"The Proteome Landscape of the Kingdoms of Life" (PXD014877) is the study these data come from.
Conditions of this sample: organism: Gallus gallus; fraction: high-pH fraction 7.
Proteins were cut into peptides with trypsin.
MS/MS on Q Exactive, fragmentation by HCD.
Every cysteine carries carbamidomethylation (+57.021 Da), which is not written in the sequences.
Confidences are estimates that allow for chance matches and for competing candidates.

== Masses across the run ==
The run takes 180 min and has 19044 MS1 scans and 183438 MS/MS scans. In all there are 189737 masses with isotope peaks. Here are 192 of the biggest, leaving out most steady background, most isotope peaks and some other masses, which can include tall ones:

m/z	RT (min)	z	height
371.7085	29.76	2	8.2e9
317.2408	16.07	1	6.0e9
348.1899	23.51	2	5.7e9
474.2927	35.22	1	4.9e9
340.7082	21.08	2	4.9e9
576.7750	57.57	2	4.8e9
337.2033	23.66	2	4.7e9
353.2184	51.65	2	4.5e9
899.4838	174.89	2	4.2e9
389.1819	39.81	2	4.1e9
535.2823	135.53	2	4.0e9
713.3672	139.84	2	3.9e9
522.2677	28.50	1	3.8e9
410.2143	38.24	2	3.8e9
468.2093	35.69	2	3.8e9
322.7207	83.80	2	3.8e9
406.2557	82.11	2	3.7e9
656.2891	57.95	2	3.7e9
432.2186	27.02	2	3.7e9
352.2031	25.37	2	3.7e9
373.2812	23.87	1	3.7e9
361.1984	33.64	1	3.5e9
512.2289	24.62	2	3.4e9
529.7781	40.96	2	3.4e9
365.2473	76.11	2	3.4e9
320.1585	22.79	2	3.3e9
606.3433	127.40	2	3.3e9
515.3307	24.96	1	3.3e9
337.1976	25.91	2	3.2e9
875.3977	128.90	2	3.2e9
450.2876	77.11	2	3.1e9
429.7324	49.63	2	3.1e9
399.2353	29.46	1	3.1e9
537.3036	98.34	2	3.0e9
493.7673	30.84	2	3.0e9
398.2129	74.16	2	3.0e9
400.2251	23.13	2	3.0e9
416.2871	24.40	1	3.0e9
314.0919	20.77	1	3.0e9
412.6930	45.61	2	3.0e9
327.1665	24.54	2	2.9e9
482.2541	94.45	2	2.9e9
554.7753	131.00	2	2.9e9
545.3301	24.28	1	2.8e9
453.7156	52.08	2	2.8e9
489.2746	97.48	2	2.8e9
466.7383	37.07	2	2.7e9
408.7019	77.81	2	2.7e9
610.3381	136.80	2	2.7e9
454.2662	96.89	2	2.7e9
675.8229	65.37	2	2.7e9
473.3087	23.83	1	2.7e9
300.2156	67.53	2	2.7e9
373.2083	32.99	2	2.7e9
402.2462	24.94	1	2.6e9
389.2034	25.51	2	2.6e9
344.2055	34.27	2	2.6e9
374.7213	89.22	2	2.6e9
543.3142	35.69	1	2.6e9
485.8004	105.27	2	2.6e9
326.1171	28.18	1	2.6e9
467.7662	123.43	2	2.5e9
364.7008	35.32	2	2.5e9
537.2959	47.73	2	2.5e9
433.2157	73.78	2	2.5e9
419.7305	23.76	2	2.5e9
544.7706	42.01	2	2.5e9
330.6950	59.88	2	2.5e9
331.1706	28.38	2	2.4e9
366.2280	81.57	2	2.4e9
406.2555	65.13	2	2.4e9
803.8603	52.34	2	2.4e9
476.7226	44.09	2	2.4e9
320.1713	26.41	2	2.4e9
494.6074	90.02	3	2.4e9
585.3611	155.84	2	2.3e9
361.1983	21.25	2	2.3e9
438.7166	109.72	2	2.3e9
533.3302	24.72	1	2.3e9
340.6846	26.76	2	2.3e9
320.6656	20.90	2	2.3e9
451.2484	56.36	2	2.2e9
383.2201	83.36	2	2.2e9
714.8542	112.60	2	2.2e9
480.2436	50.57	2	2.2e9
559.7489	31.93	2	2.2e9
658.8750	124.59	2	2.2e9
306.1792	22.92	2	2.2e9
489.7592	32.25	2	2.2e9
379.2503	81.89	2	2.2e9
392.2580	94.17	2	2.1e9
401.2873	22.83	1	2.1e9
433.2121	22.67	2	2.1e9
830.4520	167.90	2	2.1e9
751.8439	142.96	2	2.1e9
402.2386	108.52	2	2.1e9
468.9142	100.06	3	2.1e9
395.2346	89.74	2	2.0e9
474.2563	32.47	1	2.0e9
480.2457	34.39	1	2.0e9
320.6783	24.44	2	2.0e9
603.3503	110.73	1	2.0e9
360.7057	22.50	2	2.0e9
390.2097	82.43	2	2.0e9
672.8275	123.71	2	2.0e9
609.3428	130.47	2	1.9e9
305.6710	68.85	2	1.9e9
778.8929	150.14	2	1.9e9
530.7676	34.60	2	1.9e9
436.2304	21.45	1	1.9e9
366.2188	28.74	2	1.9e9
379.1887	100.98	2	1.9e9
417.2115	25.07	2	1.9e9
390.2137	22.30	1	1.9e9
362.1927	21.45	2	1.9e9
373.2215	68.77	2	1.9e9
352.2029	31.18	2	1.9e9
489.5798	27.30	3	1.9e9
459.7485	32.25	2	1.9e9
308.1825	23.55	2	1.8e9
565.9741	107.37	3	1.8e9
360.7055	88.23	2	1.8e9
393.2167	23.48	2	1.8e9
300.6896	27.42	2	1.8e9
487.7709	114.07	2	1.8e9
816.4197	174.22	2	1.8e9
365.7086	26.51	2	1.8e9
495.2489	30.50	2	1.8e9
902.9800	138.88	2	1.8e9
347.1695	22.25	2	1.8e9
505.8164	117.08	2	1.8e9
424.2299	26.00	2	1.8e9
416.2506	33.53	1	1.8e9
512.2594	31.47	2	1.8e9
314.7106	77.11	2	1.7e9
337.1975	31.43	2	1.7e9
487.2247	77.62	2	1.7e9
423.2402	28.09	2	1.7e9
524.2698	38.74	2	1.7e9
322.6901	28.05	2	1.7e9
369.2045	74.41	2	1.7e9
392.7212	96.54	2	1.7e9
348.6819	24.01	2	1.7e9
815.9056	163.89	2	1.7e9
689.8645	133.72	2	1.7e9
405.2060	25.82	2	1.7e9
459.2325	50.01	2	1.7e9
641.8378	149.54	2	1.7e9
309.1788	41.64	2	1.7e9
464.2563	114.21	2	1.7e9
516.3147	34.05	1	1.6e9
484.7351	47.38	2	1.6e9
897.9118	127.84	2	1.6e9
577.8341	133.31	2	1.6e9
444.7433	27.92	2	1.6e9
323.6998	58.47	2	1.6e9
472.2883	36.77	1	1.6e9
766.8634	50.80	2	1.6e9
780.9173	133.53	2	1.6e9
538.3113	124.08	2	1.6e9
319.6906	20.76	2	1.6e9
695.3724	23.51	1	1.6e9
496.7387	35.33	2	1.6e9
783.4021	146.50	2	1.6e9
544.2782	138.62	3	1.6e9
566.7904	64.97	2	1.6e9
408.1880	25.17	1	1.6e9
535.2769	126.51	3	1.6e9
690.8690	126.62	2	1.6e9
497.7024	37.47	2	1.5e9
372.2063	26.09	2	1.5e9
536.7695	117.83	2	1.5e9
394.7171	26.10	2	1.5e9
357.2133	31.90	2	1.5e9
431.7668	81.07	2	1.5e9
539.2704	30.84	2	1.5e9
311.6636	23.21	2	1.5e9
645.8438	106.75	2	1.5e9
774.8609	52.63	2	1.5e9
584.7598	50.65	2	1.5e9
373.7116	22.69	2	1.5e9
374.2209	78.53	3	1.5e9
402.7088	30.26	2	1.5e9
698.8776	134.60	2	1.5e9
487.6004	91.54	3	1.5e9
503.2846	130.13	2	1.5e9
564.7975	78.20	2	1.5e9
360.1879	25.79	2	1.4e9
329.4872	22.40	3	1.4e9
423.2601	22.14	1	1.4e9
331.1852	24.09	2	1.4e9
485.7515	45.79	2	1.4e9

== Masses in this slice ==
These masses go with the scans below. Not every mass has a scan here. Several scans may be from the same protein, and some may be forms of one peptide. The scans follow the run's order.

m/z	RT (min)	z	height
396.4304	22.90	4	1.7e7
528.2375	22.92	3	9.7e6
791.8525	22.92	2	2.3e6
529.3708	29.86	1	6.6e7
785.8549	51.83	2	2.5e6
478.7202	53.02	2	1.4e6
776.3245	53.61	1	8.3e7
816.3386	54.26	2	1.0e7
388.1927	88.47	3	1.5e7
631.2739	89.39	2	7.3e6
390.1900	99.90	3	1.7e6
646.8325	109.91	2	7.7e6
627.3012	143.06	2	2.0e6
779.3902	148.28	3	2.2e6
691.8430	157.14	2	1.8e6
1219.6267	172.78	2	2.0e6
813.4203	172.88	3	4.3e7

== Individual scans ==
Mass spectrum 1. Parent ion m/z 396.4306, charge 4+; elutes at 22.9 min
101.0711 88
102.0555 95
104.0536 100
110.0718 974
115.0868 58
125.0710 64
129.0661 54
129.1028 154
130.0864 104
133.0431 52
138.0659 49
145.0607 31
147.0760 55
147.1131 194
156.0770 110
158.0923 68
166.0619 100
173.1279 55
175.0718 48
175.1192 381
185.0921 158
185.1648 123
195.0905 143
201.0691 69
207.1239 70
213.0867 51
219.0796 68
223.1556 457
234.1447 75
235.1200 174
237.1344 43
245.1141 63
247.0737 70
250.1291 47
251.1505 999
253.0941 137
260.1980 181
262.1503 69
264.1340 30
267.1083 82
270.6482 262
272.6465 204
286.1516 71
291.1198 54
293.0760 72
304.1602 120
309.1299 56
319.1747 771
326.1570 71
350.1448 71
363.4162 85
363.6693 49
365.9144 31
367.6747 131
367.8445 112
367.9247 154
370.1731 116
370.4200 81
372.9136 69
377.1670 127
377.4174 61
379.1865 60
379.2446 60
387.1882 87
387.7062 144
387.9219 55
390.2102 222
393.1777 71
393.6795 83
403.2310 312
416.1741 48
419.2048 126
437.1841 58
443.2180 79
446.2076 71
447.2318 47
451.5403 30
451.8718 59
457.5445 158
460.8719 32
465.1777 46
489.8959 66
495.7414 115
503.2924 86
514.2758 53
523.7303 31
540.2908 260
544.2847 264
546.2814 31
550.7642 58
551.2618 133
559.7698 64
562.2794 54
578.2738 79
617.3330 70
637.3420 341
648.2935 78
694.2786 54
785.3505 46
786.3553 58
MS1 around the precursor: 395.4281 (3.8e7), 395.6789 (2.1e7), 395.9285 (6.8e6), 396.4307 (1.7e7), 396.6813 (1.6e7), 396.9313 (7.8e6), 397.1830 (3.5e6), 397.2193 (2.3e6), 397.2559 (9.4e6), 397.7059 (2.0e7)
Top hit: DPDHQSEHPHVER
Estimated probability: 99%
From: S-phase cyclin A associated protein in the ER (SCAPER, A0A8V0ZZ43)
Interpreted peaks: 101.0711: Imm-Q, 102.0555: Imm-E, 110.0718: Imm-H, 158.0923: y1-NH3, 175.1192: y1, 185.0921: a2, 213.0867: b2, 270.6482: y4^2, 286.1516: y2-H2O, 304.1602: y2, 319.1747: y5^2, 350.1448: PDH internal, 367.6747: y12^4, 367.9247: y12^4 iso1, 379.1865: y6-NH3^2, 387.7062: y6^2, 403.2310: y3, 419.2048: y10^3, 443.2180: y7-H2O^2, 457.5445: y11^3, 465.1777: b4, 489.8959: y12^3, 495.7414: y8^2, 540.2908: y4, 550.7642: y9-H2O^2, 551.2618: y9-NH3^2, 559.7698: y9^2, 637.3420: y5, 694.2786: PDHQSE internal

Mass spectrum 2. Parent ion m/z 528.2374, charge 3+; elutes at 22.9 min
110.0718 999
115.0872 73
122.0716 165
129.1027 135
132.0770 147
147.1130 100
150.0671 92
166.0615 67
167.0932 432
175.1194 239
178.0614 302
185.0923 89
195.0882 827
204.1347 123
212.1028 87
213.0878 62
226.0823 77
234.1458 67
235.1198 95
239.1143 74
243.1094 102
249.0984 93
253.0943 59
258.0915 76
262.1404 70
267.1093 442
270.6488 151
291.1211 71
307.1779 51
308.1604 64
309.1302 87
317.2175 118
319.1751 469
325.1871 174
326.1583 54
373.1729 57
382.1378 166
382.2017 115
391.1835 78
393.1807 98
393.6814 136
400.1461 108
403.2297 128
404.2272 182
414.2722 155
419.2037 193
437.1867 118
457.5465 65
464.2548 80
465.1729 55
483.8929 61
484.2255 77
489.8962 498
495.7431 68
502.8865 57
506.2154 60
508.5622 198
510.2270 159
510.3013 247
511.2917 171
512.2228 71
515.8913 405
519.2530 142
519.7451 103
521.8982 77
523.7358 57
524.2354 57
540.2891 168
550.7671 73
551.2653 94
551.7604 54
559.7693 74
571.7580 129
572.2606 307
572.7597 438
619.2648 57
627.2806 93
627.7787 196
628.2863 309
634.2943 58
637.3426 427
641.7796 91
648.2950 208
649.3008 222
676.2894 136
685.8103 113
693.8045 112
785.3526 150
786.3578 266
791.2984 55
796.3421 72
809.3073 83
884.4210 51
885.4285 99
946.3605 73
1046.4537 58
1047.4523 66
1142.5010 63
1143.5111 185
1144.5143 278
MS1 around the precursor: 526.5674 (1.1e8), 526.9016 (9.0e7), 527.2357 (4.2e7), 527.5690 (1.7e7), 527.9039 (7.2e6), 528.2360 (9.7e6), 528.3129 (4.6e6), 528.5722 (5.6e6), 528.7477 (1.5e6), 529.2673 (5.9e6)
Same neutral mass as scan 1, in a different charge state and at about the same time. Shared peaks include scan 1's y4^2, y5, y5^2, y8^2, y9^2, y10^3, y11^3 and y12^3.
Top hit: DPDHQSEHPHVER
Estimated probability: 99%
From: S-phase cyclin A associated protein in the ER (SCAPER, A0A8V0ZZ43)
Interpreted peaks: 110.0718: Imm-H, 175.1194: y1, 185.0923: a2, 213.0878: b2, 270.6488: y4^2, 319.1751: y5^2, 403.2297: y3, 419.2037: y10^3, 457.5465: y11^3, 465.1729: b4, 489.8962: y12^3, 495.7431: y8^2, 540.2891: y4, 550.7671: y9-H2O^2, 551.2653: y9-H2O^2 iso1, 559.7693: y9^2, 637.3426: y5, 685.8103: y11^2, 791.2984: b7-H2O, 809.3073: b7, 885.4285: y7-H2O, 946.3605: b8

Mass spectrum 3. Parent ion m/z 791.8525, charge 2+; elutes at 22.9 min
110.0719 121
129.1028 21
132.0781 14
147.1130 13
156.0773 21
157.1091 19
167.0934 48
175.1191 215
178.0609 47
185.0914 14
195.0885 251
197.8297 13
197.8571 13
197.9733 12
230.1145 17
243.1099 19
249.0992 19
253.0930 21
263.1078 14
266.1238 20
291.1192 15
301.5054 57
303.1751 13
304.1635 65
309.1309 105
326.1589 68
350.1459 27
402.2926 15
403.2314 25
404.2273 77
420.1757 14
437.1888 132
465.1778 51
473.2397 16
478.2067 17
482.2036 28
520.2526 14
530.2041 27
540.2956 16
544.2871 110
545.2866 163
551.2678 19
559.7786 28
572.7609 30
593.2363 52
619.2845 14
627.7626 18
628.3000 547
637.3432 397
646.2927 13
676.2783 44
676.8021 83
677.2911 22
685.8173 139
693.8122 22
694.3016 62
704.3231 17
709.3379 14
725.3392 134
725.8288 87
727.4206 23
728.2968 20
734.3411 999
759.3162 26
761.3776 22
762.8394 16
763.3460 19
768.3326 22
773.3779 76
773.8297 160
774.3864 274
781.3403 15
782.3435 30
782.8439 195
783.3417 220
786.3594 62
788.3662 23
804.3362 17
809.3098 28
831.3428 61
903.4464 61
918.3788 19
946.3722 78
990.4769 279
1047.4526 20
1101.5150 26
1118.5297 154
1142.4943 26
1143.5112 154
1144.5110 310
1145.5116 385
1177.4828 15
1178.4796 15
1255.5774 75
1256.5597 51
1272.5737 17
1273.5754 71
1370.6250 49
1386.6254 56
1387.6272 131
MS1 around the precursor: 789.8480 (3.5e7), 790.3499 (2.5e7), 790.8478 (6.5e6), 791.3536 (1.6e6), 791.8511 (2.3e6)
The same neutral mass as scan 2, at another charge and at about the same time. Shared peaks include that scan's b7, b8, y1, y3, y4, y5, y9^2 and y11^2.
Top hit: DPDHQSEHPHVER
Estimated probability: 99%
From: S-phase cyclin A associated protein in the ER (SCAPER, A0A8V0ZZ43)
Interpreted peaks: 110.0719: Imm-H, 157.1091: y1-H2O, 175.1191: y1, 185.0914: a2, 253.0930: DH internal, 266.1238: HQ internal, 304.1635: y2, 350.1459: PDH internal, 403.2314: y3, 465.1778: b4, 478.2067: PDHQ internal, 482.2036: HQSE internal, 540.2956: y4, 551.2678: y9-NH3^2, 559.7786: y9^2, 593.2363: b5, 628.3000: y10^2, 637.3432: y5, 676.8021: y11-H2O^2, 677.2911: y11-NH3^2, 685.8173: y11^2, 725.3392: y12-H2O^2, 725.8288: y12-NH3^2, 734.3411: y12^2, 782.8439: parent-H2O^2, 783.3417: parent-NH3^2, 809.3098: b7, 903.4464: y7, 918.3788: a8, 946.3722: b8, 990.4769: y8, 1101.5150: y9-NH3, 1118.5297: y9, 1255.5774: y10, 1370.6250: y11

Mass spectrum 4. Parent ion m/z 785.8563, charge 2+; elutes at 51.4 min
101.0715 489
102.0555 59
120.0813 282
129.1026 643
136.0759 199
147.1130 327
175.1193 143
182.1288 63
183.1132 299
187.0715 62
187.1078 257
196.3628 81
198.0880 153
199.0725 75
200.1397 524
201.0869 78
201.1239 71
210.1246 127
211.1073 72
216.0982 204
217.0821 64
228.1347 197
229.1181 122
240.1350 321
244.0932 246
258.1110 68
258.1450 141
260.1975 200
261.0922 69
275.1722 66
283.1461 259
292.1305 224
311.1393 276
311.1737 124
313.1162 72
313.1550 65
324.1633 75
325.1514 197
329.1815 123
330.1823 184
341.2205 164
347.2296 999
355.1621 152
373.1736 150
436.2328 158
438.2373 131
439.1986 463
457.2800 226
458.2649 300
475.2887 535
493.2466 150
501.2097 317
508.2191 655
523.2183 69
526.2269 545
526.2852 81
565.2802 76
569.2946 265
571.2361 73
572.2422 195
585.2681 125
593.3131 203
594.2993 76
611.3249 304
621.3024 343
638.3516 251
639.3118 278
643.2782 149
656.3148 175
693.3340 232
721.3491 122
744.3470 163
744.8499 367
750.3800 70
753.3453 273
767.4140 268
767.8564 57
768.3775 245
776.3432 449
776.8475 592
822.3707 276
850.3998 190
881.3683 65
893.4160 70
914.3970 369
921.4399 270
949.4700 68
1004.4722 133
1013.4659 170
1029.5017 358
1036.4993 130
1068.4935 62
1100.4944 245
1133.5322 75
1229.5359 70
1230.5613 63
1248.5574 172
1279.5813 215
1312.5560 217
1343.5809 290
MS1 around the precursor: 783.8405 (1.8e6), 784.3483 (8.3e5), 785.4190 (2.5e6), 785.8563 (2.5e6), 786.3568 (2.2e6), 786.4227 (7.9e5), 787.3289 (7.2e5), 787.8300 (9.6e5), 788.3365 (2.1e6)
Top hit: QVNESVEEAM[Oxidation]YQK
Estimated probability: 99%
From: Trimethylguanosine synthase (TGS1, A0A8V0XK79)
Interpreted peaks: 101.0715: a1, 102.0555: Imm-E, 129.1026: y1-H2O, 136.0759: Imm-Y, 147.1130: y1, 200.1397: a2, 210.1246: b2-H2O, 211.1073: b2-NH3, 228.1347: b2, 258.1450: y2-NH3, 275.1722: y2, 324.1633: b3-H2O, 325.1514: b3-NH3, 438.2373: y3, 585.2681: y4, 639.3118: b6-H2O, 656.3148: y5, 721.3491: y6-CH4SO, 776.8475: parent-H2O^2, 850.3998: y7-CH4SO, 914.3970: y7, 949.4700: y8-CH4SO, 1013.4659: y8, 1036.4993: y9-CH4SO, 1100.4944: y9, 1229.5359: y10, 1279.5813: y11-CH4SO, 1343.5809: y11
Likely also present: EKDEM[Oxidation]VEQEFNR (2+, m/z 785.35): 175.1193: y1, 373.1736: b3, 436.2328: y3, 693.3340: y5, 822.3707: y6, 921.4399: y7, 1312.5560: y10

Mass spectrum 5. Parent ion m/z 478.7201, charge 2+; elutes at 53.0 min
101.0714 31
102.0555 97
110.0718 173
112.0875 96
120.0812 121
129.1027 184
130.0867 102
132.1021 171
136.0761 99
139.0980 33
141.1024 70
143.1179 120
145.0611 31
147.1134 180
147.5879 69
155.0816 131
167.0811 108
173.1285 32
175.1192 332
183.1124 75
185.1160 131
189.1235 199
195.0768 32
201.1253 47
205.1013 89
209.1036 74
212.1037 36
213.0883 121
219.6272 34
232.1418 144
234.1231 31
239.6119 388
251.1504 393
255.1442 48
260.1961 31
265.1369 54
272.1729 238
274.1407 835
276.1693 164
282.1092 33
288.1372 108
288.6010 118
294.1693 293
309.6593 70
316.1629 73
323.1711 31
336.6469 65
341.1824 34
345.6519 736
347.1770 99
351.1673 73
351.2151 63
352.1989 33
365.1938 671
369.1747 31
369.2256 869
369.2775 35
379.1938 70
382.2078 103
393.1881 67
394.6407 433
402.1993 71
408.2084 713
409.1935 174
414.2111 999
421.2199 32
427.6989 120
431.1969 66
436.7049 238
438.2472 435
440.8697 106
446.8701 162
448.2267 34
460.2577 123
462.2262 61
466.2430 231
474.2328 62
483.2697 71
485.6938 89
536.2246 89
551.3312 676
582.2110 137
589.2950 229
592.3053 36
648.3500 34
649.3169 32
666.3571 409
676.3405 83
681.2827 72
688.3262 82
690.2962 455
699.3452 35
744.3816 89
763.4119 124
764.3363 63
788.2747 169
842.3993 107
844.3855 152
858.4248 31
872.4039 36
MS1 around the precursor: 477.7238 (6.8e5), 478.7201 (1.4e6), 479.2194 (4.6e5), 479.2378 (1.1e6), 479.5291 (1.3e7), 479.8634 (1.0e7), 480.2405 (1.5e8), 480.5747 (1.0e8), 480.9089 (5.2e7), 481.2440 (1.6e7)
Top hit: AHDEEVSGL
Estimated probability: 45%
From: Periodic tryptophan protein 1 homolog (PWP1, F1NYF5), if the peptide is right
Interpreted peaks: 102.0555: Imm-E, 110.0718: Imm-H, 132.1021: y1, 189.1235: y2, 209.1036: b2, 582.2110: b5, 681.2827: b6

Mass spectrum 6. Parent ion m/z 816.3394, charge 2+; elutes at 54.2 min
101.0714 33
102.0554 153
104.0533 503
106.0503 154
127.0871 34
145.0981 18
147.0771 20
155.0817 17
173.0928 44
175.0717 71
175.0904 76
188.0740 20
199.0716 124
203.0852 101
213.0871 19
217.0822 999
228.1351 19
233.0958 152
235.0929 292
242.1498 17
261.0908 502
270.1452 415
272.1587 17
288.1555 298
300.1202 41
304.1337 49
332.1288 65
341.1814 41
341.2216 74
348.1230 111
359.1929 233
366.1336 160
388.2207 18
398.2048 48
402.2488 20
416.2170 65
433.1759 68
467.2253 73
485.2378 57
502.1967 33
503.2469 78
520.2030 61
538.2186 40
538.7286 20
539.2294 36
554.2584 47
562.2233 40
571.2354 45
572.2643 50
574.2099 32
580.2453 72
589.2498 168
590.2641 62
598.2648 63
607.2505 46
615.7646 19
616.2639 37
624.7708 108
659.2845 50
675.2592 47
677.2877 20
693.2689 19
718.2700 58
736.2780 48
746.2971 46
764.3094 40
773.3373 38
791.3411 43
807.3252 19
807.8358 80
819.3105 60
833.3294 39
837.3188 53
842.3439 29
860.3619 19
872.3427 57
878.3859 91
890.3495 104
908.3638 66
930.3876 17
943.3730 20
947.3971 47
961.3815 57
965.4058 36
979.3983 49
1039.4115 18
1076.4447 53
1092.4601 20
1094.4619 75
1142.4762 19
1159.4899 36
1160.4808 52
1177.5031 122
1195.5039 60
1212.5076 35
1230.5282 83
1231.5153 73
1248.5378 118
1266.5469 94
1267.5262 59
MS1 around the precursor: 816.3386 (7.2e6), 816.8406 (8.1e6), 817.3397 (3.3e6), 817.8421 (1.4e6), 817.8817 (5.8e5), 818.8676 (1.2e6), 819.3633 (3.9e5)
Top hit: SSLAGSSSNSSETAMES
Estimated probability: 99%
From: Periodic tryptophan protein 1 homolog (PWP1, F1NYF5)
Interpreted peaks: 102.0554: Imm-E, 104.0533: Imm-M, 106.0503: y1, 145.0981: TA-CO internal, 147.0771: a2, 155.0817: TA-H2O internal, 173.0928: TA internal, 175.0717: b2, 175.0904: AM-CO internal, 203.0852: AM internal, 217.0822: y2-H2O, 233.0958: ME-CO internal, 235.0929: y2, 242.1498: LAG internal, 261.0908: ME internal, 270.1452: b3-H2O, 272.1587: SLA internal, 288.1555: b3, 304.1337: TAM internal, 332.1288: AME internal, 341.1814: b4-H2O, 348.1230: y3-H2O, 359.1929: b4, 366.1336: y3, 388.2207: a5, 398.2048: b5-H2O, 416.2170: b5, 433.1759: ETAM internal, 485.2378: b6-H2O, 503.2469: b6, 520.2030: y5-H2O, 538.2186: y5, 572.2643: b7-H2O, 736.2780: y7-H2O, 773.3373: b9-H2O, 878.3859: b10, 1076.4447: b12-H2O, 1094.4619: b12, 1177.5031: b13-H2O, 1195.5039: b13, 1248.5378: b14-H2O, 1266.5469: b14

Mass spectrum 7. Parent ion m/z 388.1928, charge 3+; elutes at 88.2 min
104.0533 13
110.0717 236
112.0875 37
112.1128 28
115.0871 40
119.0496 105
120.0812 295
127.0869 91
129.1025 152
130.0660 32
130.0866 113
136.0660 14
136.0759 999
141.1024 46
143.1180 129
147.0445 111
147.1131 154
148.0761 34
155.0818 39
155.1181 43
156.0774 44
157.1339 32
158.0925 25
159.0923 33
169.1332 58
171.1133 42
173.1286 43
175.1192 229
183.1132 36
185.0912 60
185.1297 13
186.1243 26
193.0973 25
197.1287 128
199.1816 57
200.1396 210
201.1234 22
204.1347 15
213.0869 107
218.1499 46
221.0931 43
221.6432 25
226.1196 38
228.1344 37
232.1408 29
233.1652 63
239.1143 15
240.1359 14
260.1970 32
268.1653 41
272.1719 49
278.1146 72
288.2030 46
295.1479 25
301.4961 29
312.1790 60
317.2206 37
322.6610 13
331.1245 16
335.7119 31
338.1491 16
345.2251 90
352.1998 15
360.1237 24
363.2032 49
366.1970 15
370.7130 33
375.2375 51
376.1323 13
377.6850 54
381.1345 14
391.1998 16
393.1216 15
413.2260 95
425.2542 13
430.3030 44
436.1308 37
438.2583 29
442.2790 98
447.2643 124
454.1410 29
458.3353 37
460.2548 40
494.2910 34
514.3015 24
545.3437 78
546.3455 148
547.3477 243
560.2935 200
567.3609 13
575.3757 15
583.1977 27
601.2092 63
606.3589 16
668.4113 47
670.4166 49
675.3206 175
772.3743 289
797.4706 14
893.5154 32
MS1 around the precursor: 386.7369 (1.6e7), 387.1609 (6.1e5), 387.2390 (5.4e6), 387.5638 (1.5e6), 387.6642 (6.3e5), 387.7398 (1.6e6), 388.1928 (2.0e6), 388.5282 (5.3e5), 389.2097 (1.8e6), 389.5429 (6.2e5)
Top hit: YGGIPDFTHR
Estimated probability: 99%
From: Trimethylguanosine synthase (TGS1, A0A8V0XK79)
Interpreted peaks: 110.0717: Imm-H, 112.0875: Imm-R-NH3, 120.0812: Imm-F, 136.0759: Imm-Y, 158.0925: y1-NH3, 175.1192: y1, 193.0973: a2, 221.0931: b2, 228.1344: GGI internal, 268.1653: GIP internal, 278.1146: b3, 295.1479: y2-NH3, 312.1790: y2, 363.2032: a4, 377.6850: y6-H2O^2, 391.1998: b4, 413.2260: y3, 560.2935: y4, 675.3206: y5, 772.3743: y6

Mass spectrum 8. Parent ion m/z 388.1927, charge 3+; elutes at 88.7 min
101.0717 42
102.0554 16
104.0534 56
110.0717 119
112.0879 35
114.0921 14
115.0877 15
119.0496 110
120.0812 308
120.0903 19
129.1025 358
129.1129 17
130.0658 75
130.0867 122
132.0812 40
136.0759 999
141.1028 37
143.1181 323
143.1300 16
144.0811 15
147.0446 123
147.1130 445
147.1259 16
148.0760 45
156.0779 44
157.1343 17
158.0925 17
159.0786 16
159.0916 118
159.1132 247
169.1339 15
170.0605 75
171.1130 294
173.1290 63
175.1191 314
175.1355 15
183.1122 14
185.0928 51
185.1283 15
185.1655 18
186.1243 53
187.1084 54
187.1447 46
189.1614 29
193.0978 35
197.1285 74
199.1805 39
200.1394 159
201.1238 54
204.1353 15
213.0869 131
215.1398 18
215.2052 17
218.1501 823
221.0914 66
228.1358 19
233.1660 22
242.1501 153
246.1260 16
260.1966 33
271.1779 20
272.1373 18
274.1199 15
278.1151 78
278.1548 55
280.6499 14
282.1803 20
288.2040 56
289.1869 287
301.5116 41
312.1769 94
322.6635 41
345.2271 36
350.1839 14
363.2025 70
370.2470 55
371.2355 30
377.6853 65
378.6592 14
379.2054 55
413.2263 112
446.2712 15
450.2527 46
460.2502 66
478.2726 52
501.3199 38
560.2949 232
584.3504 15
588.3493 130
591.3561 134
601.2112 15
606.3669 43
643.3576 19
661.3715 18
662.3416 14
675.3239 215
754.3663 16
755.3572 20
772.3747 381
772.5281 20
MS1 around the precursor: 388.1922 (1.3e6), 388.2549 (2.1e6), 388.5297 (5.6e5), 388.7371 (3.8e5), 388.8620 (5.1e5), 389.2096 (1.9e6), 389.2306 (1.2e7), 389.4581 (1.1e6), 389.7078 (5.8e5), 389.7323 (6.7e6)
The same precursor as scan 7. Recurring here: scan 7's b2, b3, y1, y2, y3, y4, y5 and y6.
Top hit: YGGIPDFTHR
Estimated probability: 99%
From: Trimethylguanosine synthase (TGS1, A0A8V0XK79)
Interpreted peaks: 110.0717: Imm-H, 112.0879: Imm-R-NH3, 120.0812: Imm-F, 129.1129: Imm-R, 136.0759: Imm-Y, 158.0925: y1-NH3, 175.1191: y1, 193.0978: a2, 221.0914: b2, 228.1358: GGI internal, 272.1373: y4-NH3^2, 278.1151: b3, 280.6499: y4^2, 312.1769: y2, 377.6853: y6-H2O^2, 413.2263: y3, 560.2949: y4, 675.3239: y5, 754.3663: y6-H2O, 755.3572: y6-NH3, 772.3747: y6

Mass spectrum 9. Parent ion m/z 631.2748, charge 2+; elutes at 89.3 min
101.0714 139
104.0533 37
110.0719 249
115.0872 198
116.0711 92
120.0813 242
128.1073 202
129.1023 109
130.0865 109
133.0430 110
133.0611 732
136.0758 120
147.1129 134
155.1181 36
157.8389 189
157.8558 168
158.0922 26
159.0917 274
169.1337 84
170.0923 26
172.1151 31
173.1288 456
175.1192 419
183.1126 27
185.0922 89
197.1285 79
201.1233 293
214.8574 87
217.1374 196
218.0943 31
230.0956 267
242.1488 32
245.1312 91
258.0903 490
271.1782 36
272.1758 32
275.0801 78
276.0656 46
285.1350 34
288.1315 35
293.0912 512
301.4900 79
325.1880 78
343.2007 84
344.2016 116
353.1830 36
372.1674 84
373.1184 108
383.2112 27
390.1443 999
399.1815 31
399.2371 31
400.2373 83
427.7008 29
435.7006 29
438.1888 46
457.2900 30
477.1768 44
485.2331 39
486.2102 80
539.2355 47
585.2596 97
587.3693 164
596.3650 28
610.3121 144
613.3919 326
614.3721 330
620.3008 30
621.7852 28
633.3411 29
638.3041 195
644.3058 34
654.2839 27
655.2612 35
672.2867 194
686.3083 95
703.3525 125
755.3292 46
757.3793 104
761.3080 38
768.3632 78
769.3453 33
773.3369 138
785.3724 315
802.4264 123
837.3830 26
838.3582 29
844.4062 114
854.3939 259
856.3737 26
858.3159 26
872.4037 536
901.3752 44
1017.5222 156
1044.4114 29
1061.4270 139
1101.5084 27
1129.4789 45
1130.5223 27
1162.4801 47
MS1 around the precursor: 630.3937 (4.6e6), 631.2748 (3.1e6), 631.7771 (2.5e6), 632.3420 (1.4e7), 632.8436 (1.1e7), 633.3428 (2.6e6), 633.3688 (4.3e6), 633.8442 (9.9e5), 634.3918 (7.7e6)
Top hit: VTWNHFSPCN
Estimated probability: 99%
From: Periodic tryptophan protein 1 homolog (PWP1, F1NYF5)
Interpreted peaks: 110.0719: Imm-H, 120.0813: Imm-F, 133.0430: Imm-C(cam), 133.0611: y1, 159.0917: Imm-W, 173.1288: a2, 183.1126: b2-H2O, 185.0922: SP internal, 201.1233: b2, 230.0956: PC-CO internal, 258.0903: PC internal, 275.0801: y2-H2O, 276.0656: y2-NH3, 285.1350: HF internal, 293.0912: y2, 372.1674: HFS internal, 373.1184: y3-NH3, 390.1443: y3, 427.7008: b7-H2O^2, 438.1888: WNH internal, 477.1768: y4, 485.2331: b8^2, 486.2102: NHFS internal, 539.2355: TWNH internal, 585.2596: WNHF internal, 610.3121: a5, 638.3041: b5, 757.3793: a6, 761.3080: y6, 785.3724: b6, 844.4062: a7, 854.3939: b7-H2O, 858.3159: y7-NH3, 872.4037: b7, 1061.4270: y8, 1129.4789: b9, 1162.4801: y9

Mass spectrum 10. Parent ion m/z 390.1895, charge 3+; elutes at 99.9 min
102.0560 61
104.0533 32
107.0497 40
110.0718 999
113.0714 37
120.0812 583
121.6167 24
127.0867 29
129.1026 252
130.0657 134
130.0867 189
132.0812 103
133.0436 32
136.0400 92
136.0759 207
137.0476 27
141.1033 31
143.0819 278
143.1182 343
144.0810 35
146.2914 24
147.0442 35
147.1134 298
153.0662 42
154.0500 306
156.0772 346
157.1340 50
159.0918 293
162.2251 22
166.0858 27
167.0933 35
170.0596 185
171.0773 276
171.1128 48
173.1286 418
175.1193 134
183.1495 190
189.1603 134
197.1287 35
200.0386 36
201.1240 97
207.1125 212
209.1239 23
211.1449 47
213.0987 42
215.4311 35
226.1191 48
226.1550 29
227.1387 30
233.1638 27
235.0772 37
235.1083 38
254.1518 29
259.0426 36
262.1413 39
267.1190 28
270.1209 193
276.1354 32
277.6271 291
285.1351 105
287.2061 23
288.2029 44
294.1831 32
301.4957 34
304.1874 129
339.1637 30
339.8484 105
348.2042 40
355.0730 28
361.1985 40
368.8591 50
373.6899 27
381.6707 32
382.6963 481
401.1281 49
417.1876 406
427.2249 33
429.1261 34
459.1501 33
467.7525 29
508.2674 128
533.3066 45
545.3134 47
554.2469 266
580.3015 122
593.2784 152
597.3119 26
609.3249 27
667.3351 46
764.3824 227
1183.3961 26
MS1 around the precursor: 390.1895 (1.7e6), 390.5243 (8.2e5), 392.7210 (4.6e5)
Top hit: SM[Oxidation]GLPLHFGGH
Estimated probability: 99%
From: Trimethylguanosine synthase (TGS1, A0A8V0XK79)
Interpreted peaks: 104.0533: Imm-M, 110.0718: Imm-H, 120.0812: Imm-F, 156.0772: y1, 171.0773: b2-CH4SO, 213.0987: y2, 235.0772: b2, 270.1209: y3, 277.6271: y5^2, 348.2042: PLH internal, 368.8591: parent-CH4SO^3, 382.6963: y7^2, 417.1876: y4, 467.7525: y9^2, 554.2469: y5, 597.3119: b6-H2O, 667.3351: y6, 764.3824: y7

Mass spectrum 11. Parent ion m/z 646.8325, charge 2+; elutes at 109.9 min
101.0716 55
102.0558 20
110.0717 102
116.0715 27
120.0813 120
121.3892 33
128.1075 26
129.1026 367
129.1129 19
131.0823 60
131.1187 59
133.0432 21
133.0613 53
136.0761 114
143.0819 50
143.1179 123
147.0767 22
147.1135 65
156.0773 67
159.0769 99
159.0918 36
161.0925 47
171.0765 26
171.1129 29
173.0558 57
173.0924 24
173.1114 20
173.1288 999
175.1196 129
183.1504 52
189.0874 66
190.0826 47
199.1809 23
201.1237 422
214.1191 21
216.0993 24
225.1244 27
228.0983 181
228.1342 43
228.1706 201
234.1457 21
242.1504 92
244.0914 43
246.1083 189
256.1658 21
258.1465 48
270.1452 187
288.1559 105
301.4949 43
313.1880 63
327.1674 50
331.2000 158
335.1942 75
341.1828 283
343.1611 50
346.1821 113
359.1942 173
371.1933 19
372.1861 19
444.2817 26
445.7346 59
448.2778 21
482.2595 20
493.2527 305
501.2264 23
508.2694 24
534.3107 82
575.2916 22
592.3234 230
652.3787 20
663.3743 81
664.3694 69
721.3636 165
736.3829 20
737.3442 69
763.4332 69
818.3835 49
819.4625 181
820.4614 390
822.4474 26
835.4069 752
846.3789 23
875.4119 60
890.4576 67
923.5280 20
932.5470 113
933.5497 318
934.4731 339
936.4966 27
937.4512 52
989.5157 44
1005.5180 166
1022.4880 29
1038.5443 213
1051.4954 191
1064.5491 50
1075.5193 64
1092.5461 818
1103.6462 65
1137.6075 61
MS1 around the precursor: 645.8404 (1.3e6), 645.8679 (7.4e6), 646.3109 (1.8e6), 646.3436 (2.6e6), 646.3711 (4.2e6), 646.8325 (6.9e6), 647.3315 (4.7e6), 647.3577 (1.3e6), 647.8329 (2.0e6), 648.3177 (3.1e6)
Top hit: SISAVNEVFGNR
Estimated probability: 99%
From: Periodic tryptophan protein 1 homolog (PWP1, F1NYF5)
Interpreted peaks: 102.0558: Imm-E, 120.0813: Imm-F, 129.1129: Imm-R, 131.0823: SA-CO internal, 143.1179: AV-CO internal, 159.0769: SA internal, 171.1129: AV internal, 173.1288: a2, 175.1196: y1, 201.1237: b2, 214.1191: VN internal, 216.0993: NE-CO internal, 244.0914: NE internal, 258.1465: SAV internal, 270.1452: b3-H2O, 288.1559: b3, 331.2000: a4, 341.1828: b4-H2O, 343.1611: VNE internal, 346.1821: y3, 359.1942: b4, 372.1861: SAVN internal, 493.2527: y4, 575.2916: y5-NH3, 592.3234: y5, 721.3636: y6, 818.3835: y7-NH3, 835.4069: y7, 934.4731: y8, 1005.5180: y9, 1075.5193: y10-NH3, 1092.5461: y10

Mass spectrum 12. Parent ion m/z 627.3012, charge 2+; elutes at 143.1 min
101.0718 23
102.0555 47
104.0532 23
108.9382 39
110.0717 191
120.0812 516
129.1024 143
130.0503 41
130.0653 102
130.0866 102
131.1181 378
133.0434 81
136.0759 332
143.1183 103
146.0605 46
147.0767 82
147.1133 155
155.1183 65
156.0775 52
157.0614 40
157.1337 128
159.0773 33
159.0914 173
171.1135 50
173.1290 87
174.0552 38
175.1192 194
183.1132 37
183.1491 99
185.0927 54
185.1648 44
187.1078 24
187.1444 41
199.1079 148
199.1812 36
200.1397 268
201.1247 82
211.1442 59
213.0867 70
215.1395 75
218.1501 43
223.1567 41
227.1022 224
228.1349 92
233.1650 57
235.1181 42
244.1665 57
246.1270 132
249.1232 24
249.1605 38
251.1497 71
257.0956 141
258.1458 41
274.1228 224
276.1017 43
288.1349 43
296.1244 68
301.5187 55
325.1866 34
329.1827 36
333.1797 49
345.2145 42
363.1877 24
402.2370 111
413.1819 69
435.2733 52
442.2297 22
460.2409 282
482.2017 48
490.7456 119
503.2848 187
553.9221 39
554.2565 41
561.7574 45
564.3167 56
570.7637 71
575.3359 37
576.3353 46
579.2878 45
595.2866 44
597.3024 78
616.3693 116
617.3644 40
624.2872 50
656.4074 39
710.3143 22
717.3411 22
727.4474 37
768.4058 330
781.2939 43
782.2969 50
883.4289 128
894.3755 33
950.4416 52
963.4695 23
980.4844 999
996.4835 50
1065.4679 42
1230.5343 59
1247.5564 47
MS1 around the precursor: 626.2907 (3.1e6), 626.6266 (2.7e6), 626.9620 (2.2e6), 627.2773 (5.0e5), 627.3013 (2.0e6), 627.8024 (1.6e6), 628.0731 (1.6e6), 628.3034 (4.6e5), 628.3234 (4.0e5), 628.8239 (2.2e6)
Top hit: ICPDGFEIFR
Estimated probability: 99%
From: Trimethylguanosine synthase (TGS1, A0A8V0XK79)
Interpreted peaks: 102.0555: Imm-E, 120.0812: Imm-F, 133.0434: Imm-C(cam), 175.1192: y1, 246.1270: a2, 274.1228: b2, 435.2733: y3, 490.7456: y8^2, 561.7574: y9-H2O^2, 564.3167: y4, 570.7637: y9^2, 768.4058: y6, 883.4289: y7, 963.4695: y8-NH3, 980.4844: y8

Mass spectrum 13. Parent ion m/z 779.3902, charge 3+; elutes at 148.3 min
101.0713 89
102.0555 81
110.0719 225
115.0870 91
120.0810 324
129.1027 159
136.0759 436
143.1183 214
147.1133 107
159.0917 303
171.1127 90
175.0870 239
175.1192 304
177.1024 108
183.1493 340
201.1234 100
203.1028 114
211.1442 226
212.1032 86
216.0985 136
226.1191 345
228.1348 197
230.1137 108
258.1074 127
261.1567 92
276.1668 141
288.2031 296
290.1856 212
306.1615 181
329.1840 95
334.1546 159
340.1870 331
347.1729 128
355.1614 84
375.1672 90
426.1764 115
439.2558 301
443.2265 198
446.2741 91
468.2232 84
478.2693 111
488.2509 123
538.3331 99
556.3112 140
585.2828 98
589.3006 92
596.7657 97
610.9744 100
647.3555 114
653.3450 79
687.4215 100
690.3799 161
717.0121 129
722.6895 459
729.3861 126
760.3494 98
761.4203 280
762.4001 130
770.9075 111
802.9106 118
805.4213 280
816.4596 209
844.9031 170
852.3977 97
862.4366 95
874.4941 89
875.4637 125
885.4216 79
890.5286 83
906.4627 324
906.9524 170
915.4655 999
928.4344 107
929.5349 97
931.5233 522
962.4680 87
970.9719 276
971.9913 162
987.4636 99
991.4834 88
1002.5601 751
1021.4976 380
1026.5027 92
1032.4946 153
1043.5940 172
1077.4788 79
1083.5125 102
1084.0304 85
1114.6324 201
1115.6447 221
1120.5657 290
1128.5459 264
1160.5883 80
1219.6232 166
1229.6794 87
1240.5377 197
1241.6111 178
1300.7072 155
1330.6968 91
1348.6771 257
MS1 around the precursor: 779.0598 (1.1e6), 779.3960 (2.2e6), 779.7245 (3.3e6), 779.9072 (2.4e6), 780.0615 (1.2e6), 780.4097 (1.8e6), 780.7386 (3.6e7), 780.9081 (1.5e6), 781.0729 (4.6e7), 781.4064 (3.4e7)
Top hit: GLPQEGTVEGHADAVLDLSWNK
Estimated probability: 90%
From: Periodic tryptophan protein 1 homolog (PWP1, F1NYF5)
Interpreted peaks: 101.0713: Imm-Q, 102.0555: Imm-E, 110.0719: Imm-H, 129.1027: y1-H2O, 143.1183: a2, 147.1133: y1, 159.0917: Imm-W, 171.1127: b2, 261.1567: y2, 647.3555: y5, 722.6895: y20^3, 875.4637: y7, 906.4627: y17^2, 962.4680: y18-NH3^2, 970.9719: y18^2, 1026.5027: y19-NH3^2, 1160.5883: y10

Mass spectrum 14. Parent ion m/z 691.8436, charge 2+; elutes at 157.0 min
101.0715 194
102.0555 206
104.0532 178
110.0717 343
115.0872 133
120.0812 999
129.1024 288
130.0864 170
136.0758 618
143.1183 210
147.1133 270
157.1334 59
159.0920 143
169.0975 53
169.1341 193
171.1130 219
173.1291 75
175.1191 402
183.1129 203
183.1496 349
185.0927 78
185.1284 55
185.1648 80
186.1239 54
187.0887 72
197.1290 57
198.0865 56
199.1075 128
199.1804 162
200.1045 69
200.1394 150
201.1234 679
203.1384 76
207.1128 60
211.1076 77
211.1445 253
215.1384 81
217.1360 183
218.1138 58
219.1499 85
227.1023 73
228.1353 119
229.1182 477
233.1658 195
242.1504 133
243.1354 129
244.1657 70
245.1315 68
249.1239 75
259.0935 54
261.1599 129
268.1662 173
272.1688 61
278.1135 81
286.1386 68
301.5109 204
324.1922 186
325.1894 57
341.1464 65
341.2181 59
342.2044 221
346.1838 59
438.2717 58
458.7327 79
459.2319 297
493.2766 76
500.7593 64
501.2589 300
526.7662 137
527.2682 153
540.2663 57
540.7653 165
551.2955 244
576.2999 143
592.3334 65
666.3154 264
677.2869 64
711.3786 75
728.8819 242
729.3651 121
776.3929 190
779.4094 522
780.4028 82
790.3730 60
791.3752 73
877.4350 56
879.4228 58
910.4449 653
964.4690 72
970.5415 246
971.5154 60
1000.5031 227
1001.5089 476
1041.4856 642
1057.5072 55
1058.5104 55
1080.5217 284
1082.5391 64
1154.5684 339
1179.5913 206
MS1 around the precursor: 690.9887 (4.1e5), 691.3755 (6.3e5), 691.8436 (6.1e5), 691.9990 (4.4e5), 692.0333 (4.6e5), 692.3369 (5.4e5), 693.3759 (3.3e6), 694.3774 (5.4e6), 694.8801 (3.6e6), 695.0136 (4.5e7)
Top hit: EVLMMLDNYVR
Estimated probability: 99%
From: S-phase cyclin A associated protein in the ER (SCAPER, A0A8V0ZZ43)
Interpreted peaks: 102.0555: a1, 104.0532: Imm-M, 136.0758: Imm-Y, 175.1191: y1, 201.1234: a2, 211.1076: b2-H2O, 229.1182: b2, 324.1922: b3-H2O, 342.2044: b3, 551.2955: y4, 666.3154: y5, 779.4094: y6, 910.4449: y7, 1041.4856: y8, 1154.5684: y9

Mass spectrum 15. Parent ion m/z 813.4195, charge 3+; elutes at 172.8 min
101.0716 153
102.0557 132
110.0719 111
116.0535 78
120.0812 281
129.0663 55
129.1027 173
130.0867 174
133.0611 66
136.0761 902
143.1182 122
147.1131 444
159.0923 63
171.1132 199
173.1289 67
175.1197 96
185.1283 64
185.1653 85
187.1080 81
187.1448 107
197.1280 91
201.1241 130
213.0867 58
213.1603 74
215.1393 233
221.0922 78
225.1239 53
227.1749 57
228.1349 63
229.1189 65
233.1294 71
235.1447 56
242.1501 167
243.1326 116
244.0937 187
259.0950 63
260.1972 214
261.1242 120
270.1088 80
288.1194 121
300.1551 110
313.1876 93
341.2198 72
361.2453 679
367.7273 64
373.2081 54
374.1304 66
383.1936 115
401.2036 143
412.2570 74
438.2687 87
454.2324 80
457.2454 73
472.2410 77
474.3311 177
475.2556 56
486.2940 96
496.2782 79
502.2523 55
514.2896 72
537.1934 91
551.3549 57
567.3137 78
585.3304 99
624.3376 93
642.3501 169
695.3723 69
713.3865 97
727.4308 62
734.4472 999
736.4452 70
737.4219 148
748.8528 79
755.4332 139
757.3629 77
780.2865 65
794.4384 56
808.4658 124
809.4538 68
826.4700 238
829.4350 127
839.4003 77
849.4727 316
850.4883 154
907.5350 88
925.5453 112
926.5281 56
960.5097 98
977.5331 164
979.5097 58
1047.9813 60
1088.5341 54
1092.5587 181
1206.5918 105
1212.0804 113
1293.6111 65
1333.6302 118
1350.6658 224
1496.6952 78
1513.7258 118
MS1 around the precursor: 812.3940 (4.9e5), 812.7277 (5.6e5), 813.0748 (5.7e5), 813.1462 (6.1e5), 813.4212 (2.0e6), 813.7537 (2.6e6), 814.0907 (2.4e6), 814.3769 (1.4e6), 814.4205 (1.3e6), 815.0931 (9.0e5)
Top hit: LGETLAGLAVYGSNDQDPYITLK
Estimated probability: 99%
From: Periodic tryptophan protein 1 homolog (PWP1, F1NYF5)
Interpreted peaks: 101.0716: Imm-Q, 102.0557: Imm-E, 129.0663: AG internal, 129.1027: y1-H2O, 130.0867: y1-NH3, 136.0761: Imm-Y, 143.1182: a2, 147.1131: y1, 171.1132: b2, 185.1283: LA internal, 187.1448: TL-CO internal, 197.1280: TL-H2O internal, 213.0867: DP internal, 215.1393: TL internal, 221.0922: YG internal, 233.1294: PY-CO internal, 242.1501: LAG internal, 244.0937: DQ internal, 260.1972: y2, 261.1242: PY internal, 270.1088: GET-H2O internal, 288.1194: GET internal, 300.1551: b3, 313.1876: AGLA internal, 341.2198: GLAV internal, 361.2453: y3, 367.7273: y6^2, 373.2081: a4, 374.1304: GSND internal, 383.1936: b4-H2O, 401.2036: b4, 474.3311: y4, 475.2556: PYIT internal, 486.2940: a5, 496.2782: b5-H2O, 514.2896: b5, 567.3137: b6-H2O, 585.3304: b6, 624.3376: b7-H2O, 642.3501: b7, 734.4472: y6, 737.4219: b8-H2O, 748.8528: y13-NH3^2, 755.4332: b8, 757.3629: y13^2, 808.4658: b9-H2O, 826.4700: b9, 849.4727: y7, 907.5350: b10-H2O, 925.5453: b10, 960.5097: y8-NH3, 977.5331: y8, 1092.5587: y9, 1206.5918: y10, 1333.6302: y12-NH3, 1350.6658: y12, 1496.6952: y13-NH3, 1513.7258: y13

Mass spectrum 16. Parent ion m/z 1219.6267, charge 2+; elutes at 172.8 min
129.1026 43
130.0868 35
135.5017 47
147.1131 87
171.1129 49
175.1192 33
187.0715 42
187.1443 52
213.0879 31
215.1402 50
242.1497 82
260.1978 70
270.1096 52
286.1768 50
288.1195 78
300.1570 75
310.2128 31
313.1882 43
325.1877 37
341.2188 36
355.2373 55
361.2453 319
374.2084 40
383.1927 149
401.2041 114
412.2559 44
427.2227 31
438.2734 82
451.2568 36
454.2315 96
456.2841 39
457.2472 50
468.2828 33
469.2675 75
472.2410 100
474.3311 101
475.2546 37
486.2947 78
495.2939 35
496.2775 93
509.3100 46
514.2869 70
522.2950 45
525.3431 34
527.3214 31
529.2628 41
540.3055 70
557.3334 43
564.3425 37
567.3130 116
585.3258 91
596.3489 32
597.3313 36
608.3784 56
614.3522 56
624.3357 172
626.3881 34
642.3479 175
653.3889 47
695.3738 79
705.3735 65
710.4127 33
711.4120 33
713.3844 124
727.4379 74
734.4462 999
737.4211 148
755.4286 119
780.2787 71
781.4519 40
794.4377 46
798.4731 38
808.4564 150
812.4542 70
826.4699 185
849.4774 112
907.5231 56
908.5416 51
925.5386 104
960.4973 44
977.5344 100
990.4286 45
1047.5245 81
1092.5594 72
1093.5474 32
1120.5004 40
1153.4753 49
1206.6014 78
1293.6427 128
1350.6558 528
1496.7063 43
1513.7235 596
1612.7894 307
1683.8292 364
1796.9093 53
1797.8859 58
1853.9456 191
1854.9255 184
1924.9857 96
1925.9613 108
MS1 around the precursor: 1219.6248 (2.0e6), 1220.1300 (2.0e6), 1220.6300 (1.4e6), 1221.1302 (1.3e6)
Same neutral mass as scan 15, in a different charge state and at about the same time. The peaks in common include that scan's y4, y6, y7, y8, y9, y10, y12 and y13.
Top hit: LGETLAGLAVYGSNDQDPYITLK
Estimated probability: 99%
From: Periodic tryptophan protein 1 homolog (PWP1, F1NYF5)
Interpreted peaks: 129.1026: y1-H2O, 130.0868: y1-NH3, 147.1131: y1, 171.1129: b2, 187.0715: GE internal, 187.1443: TL-CO internal, 213.0879: DP internal, 215.1402: TL internal, 242.1497: LAG internal, 260.1978: y2, 270.1096: GET-H2O internal, 286.1768: TLA internal, 288.1195: GET internal, 300.1570: b3, 313.1882: AGLA internal, 341.2188: GLAV internal, 355.2373: LAGL internal, 361.2453: y3, 374.2084: PYI internal, 383.1927: b4-H2O, 401.2041: b4, 474.3311: y4, 475.2546: PYIT internal, 486.2947: a5, 496.2775: b5-H2O, 514.2869: b5, 557.3334: a6, 567.3130: b6-H2O, 585.3258: b6, 614.3522: a7, 624.3357: b7-H2O, 642.3479: b7, 727.4379: a8, 734.4462: y6, 737.4211: b8-H2O, 755.4286: b8, 798.4731: a9, 808.4564: b9-H2O, 826.4699: b9, 849.4774: y7, 907.5231: b10-H2O, 925.5386: b10, 977.5344: y8, 1092.5594: y9, 1206.6014: y10, 1293.6427: y11, 1350.6558: y12, 1496.7063: y13-NH3, 1513.7235: y13, 1612.7894: y14, 1683.8292: y15, 1796.9093: y16, 1853.9456: y17, 1924.9857: y18

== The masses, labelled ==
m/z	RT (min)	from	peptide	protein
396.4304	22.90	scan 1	DPDHQSEHPHVER	SCAPER
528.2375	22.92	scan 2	DPDHQSEHPHVER	SCAPER
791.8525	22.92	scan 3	DPDHQSEHPHVER	SCAPER
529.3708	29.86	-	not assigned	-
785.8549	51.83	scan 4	QVNESVEEAM[Oxidation]YQK	TGS1
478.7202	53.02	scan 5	AHDEEVSGL (only a guess)	PWP1, if the peptide is right
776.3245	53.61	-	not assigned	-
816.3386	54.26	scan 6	SSLAGSSSNSSETAMES	PWP1
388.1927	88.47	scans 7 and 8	YGGIPDFTHR	TGS1
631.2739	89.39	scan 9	VTWNHFSPCN	PWP1
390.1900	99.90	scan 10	SM[Oxidation]GLPLHFGGH	TGS1
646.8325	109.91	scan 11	SISAVNEVFGNR	PWP1
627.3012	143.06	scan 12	ICPDGFEIFR	TGS1
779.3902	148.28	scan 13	GLPQEGTVEGHADAVLDLSWNK	PWP1
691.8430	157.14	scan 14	EVLMMLDNYVR	SCAPER
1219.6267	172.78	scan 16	LGETLAGLAVYGSNDQDPYITLK	PWP1
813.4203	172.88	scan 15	LGETLAGLAVYGSNDQDPYITLK	PWP1

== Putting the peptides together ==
- Scans 1, 2, 3 and 14: 2 peptides of S-phase cyclin A associated protein in the ER (SCAPER, A0A8V0ZZ43). These scans cover residues 173-183 and 372-384 of its 1438 residues.
- Scans 4, 7, 8, 10 and 12: 4 peptides of Trimethylguanosine synthase (TGS1, A0A8V0XK79). These scans cover residues 95-105, 481-490, 544-556 and 829-838 of its 897 residues.
- Scans 6, 9, 11, 13, 15 and 16: 5 peptides of Periodic tryptophan protein 1 homolog (PWP1, F1NYF5). These scans cover residues 108-130, 246-267, 349-358, 463-474 and 488-504 of its 504 residues. Scan 5 may belong here too.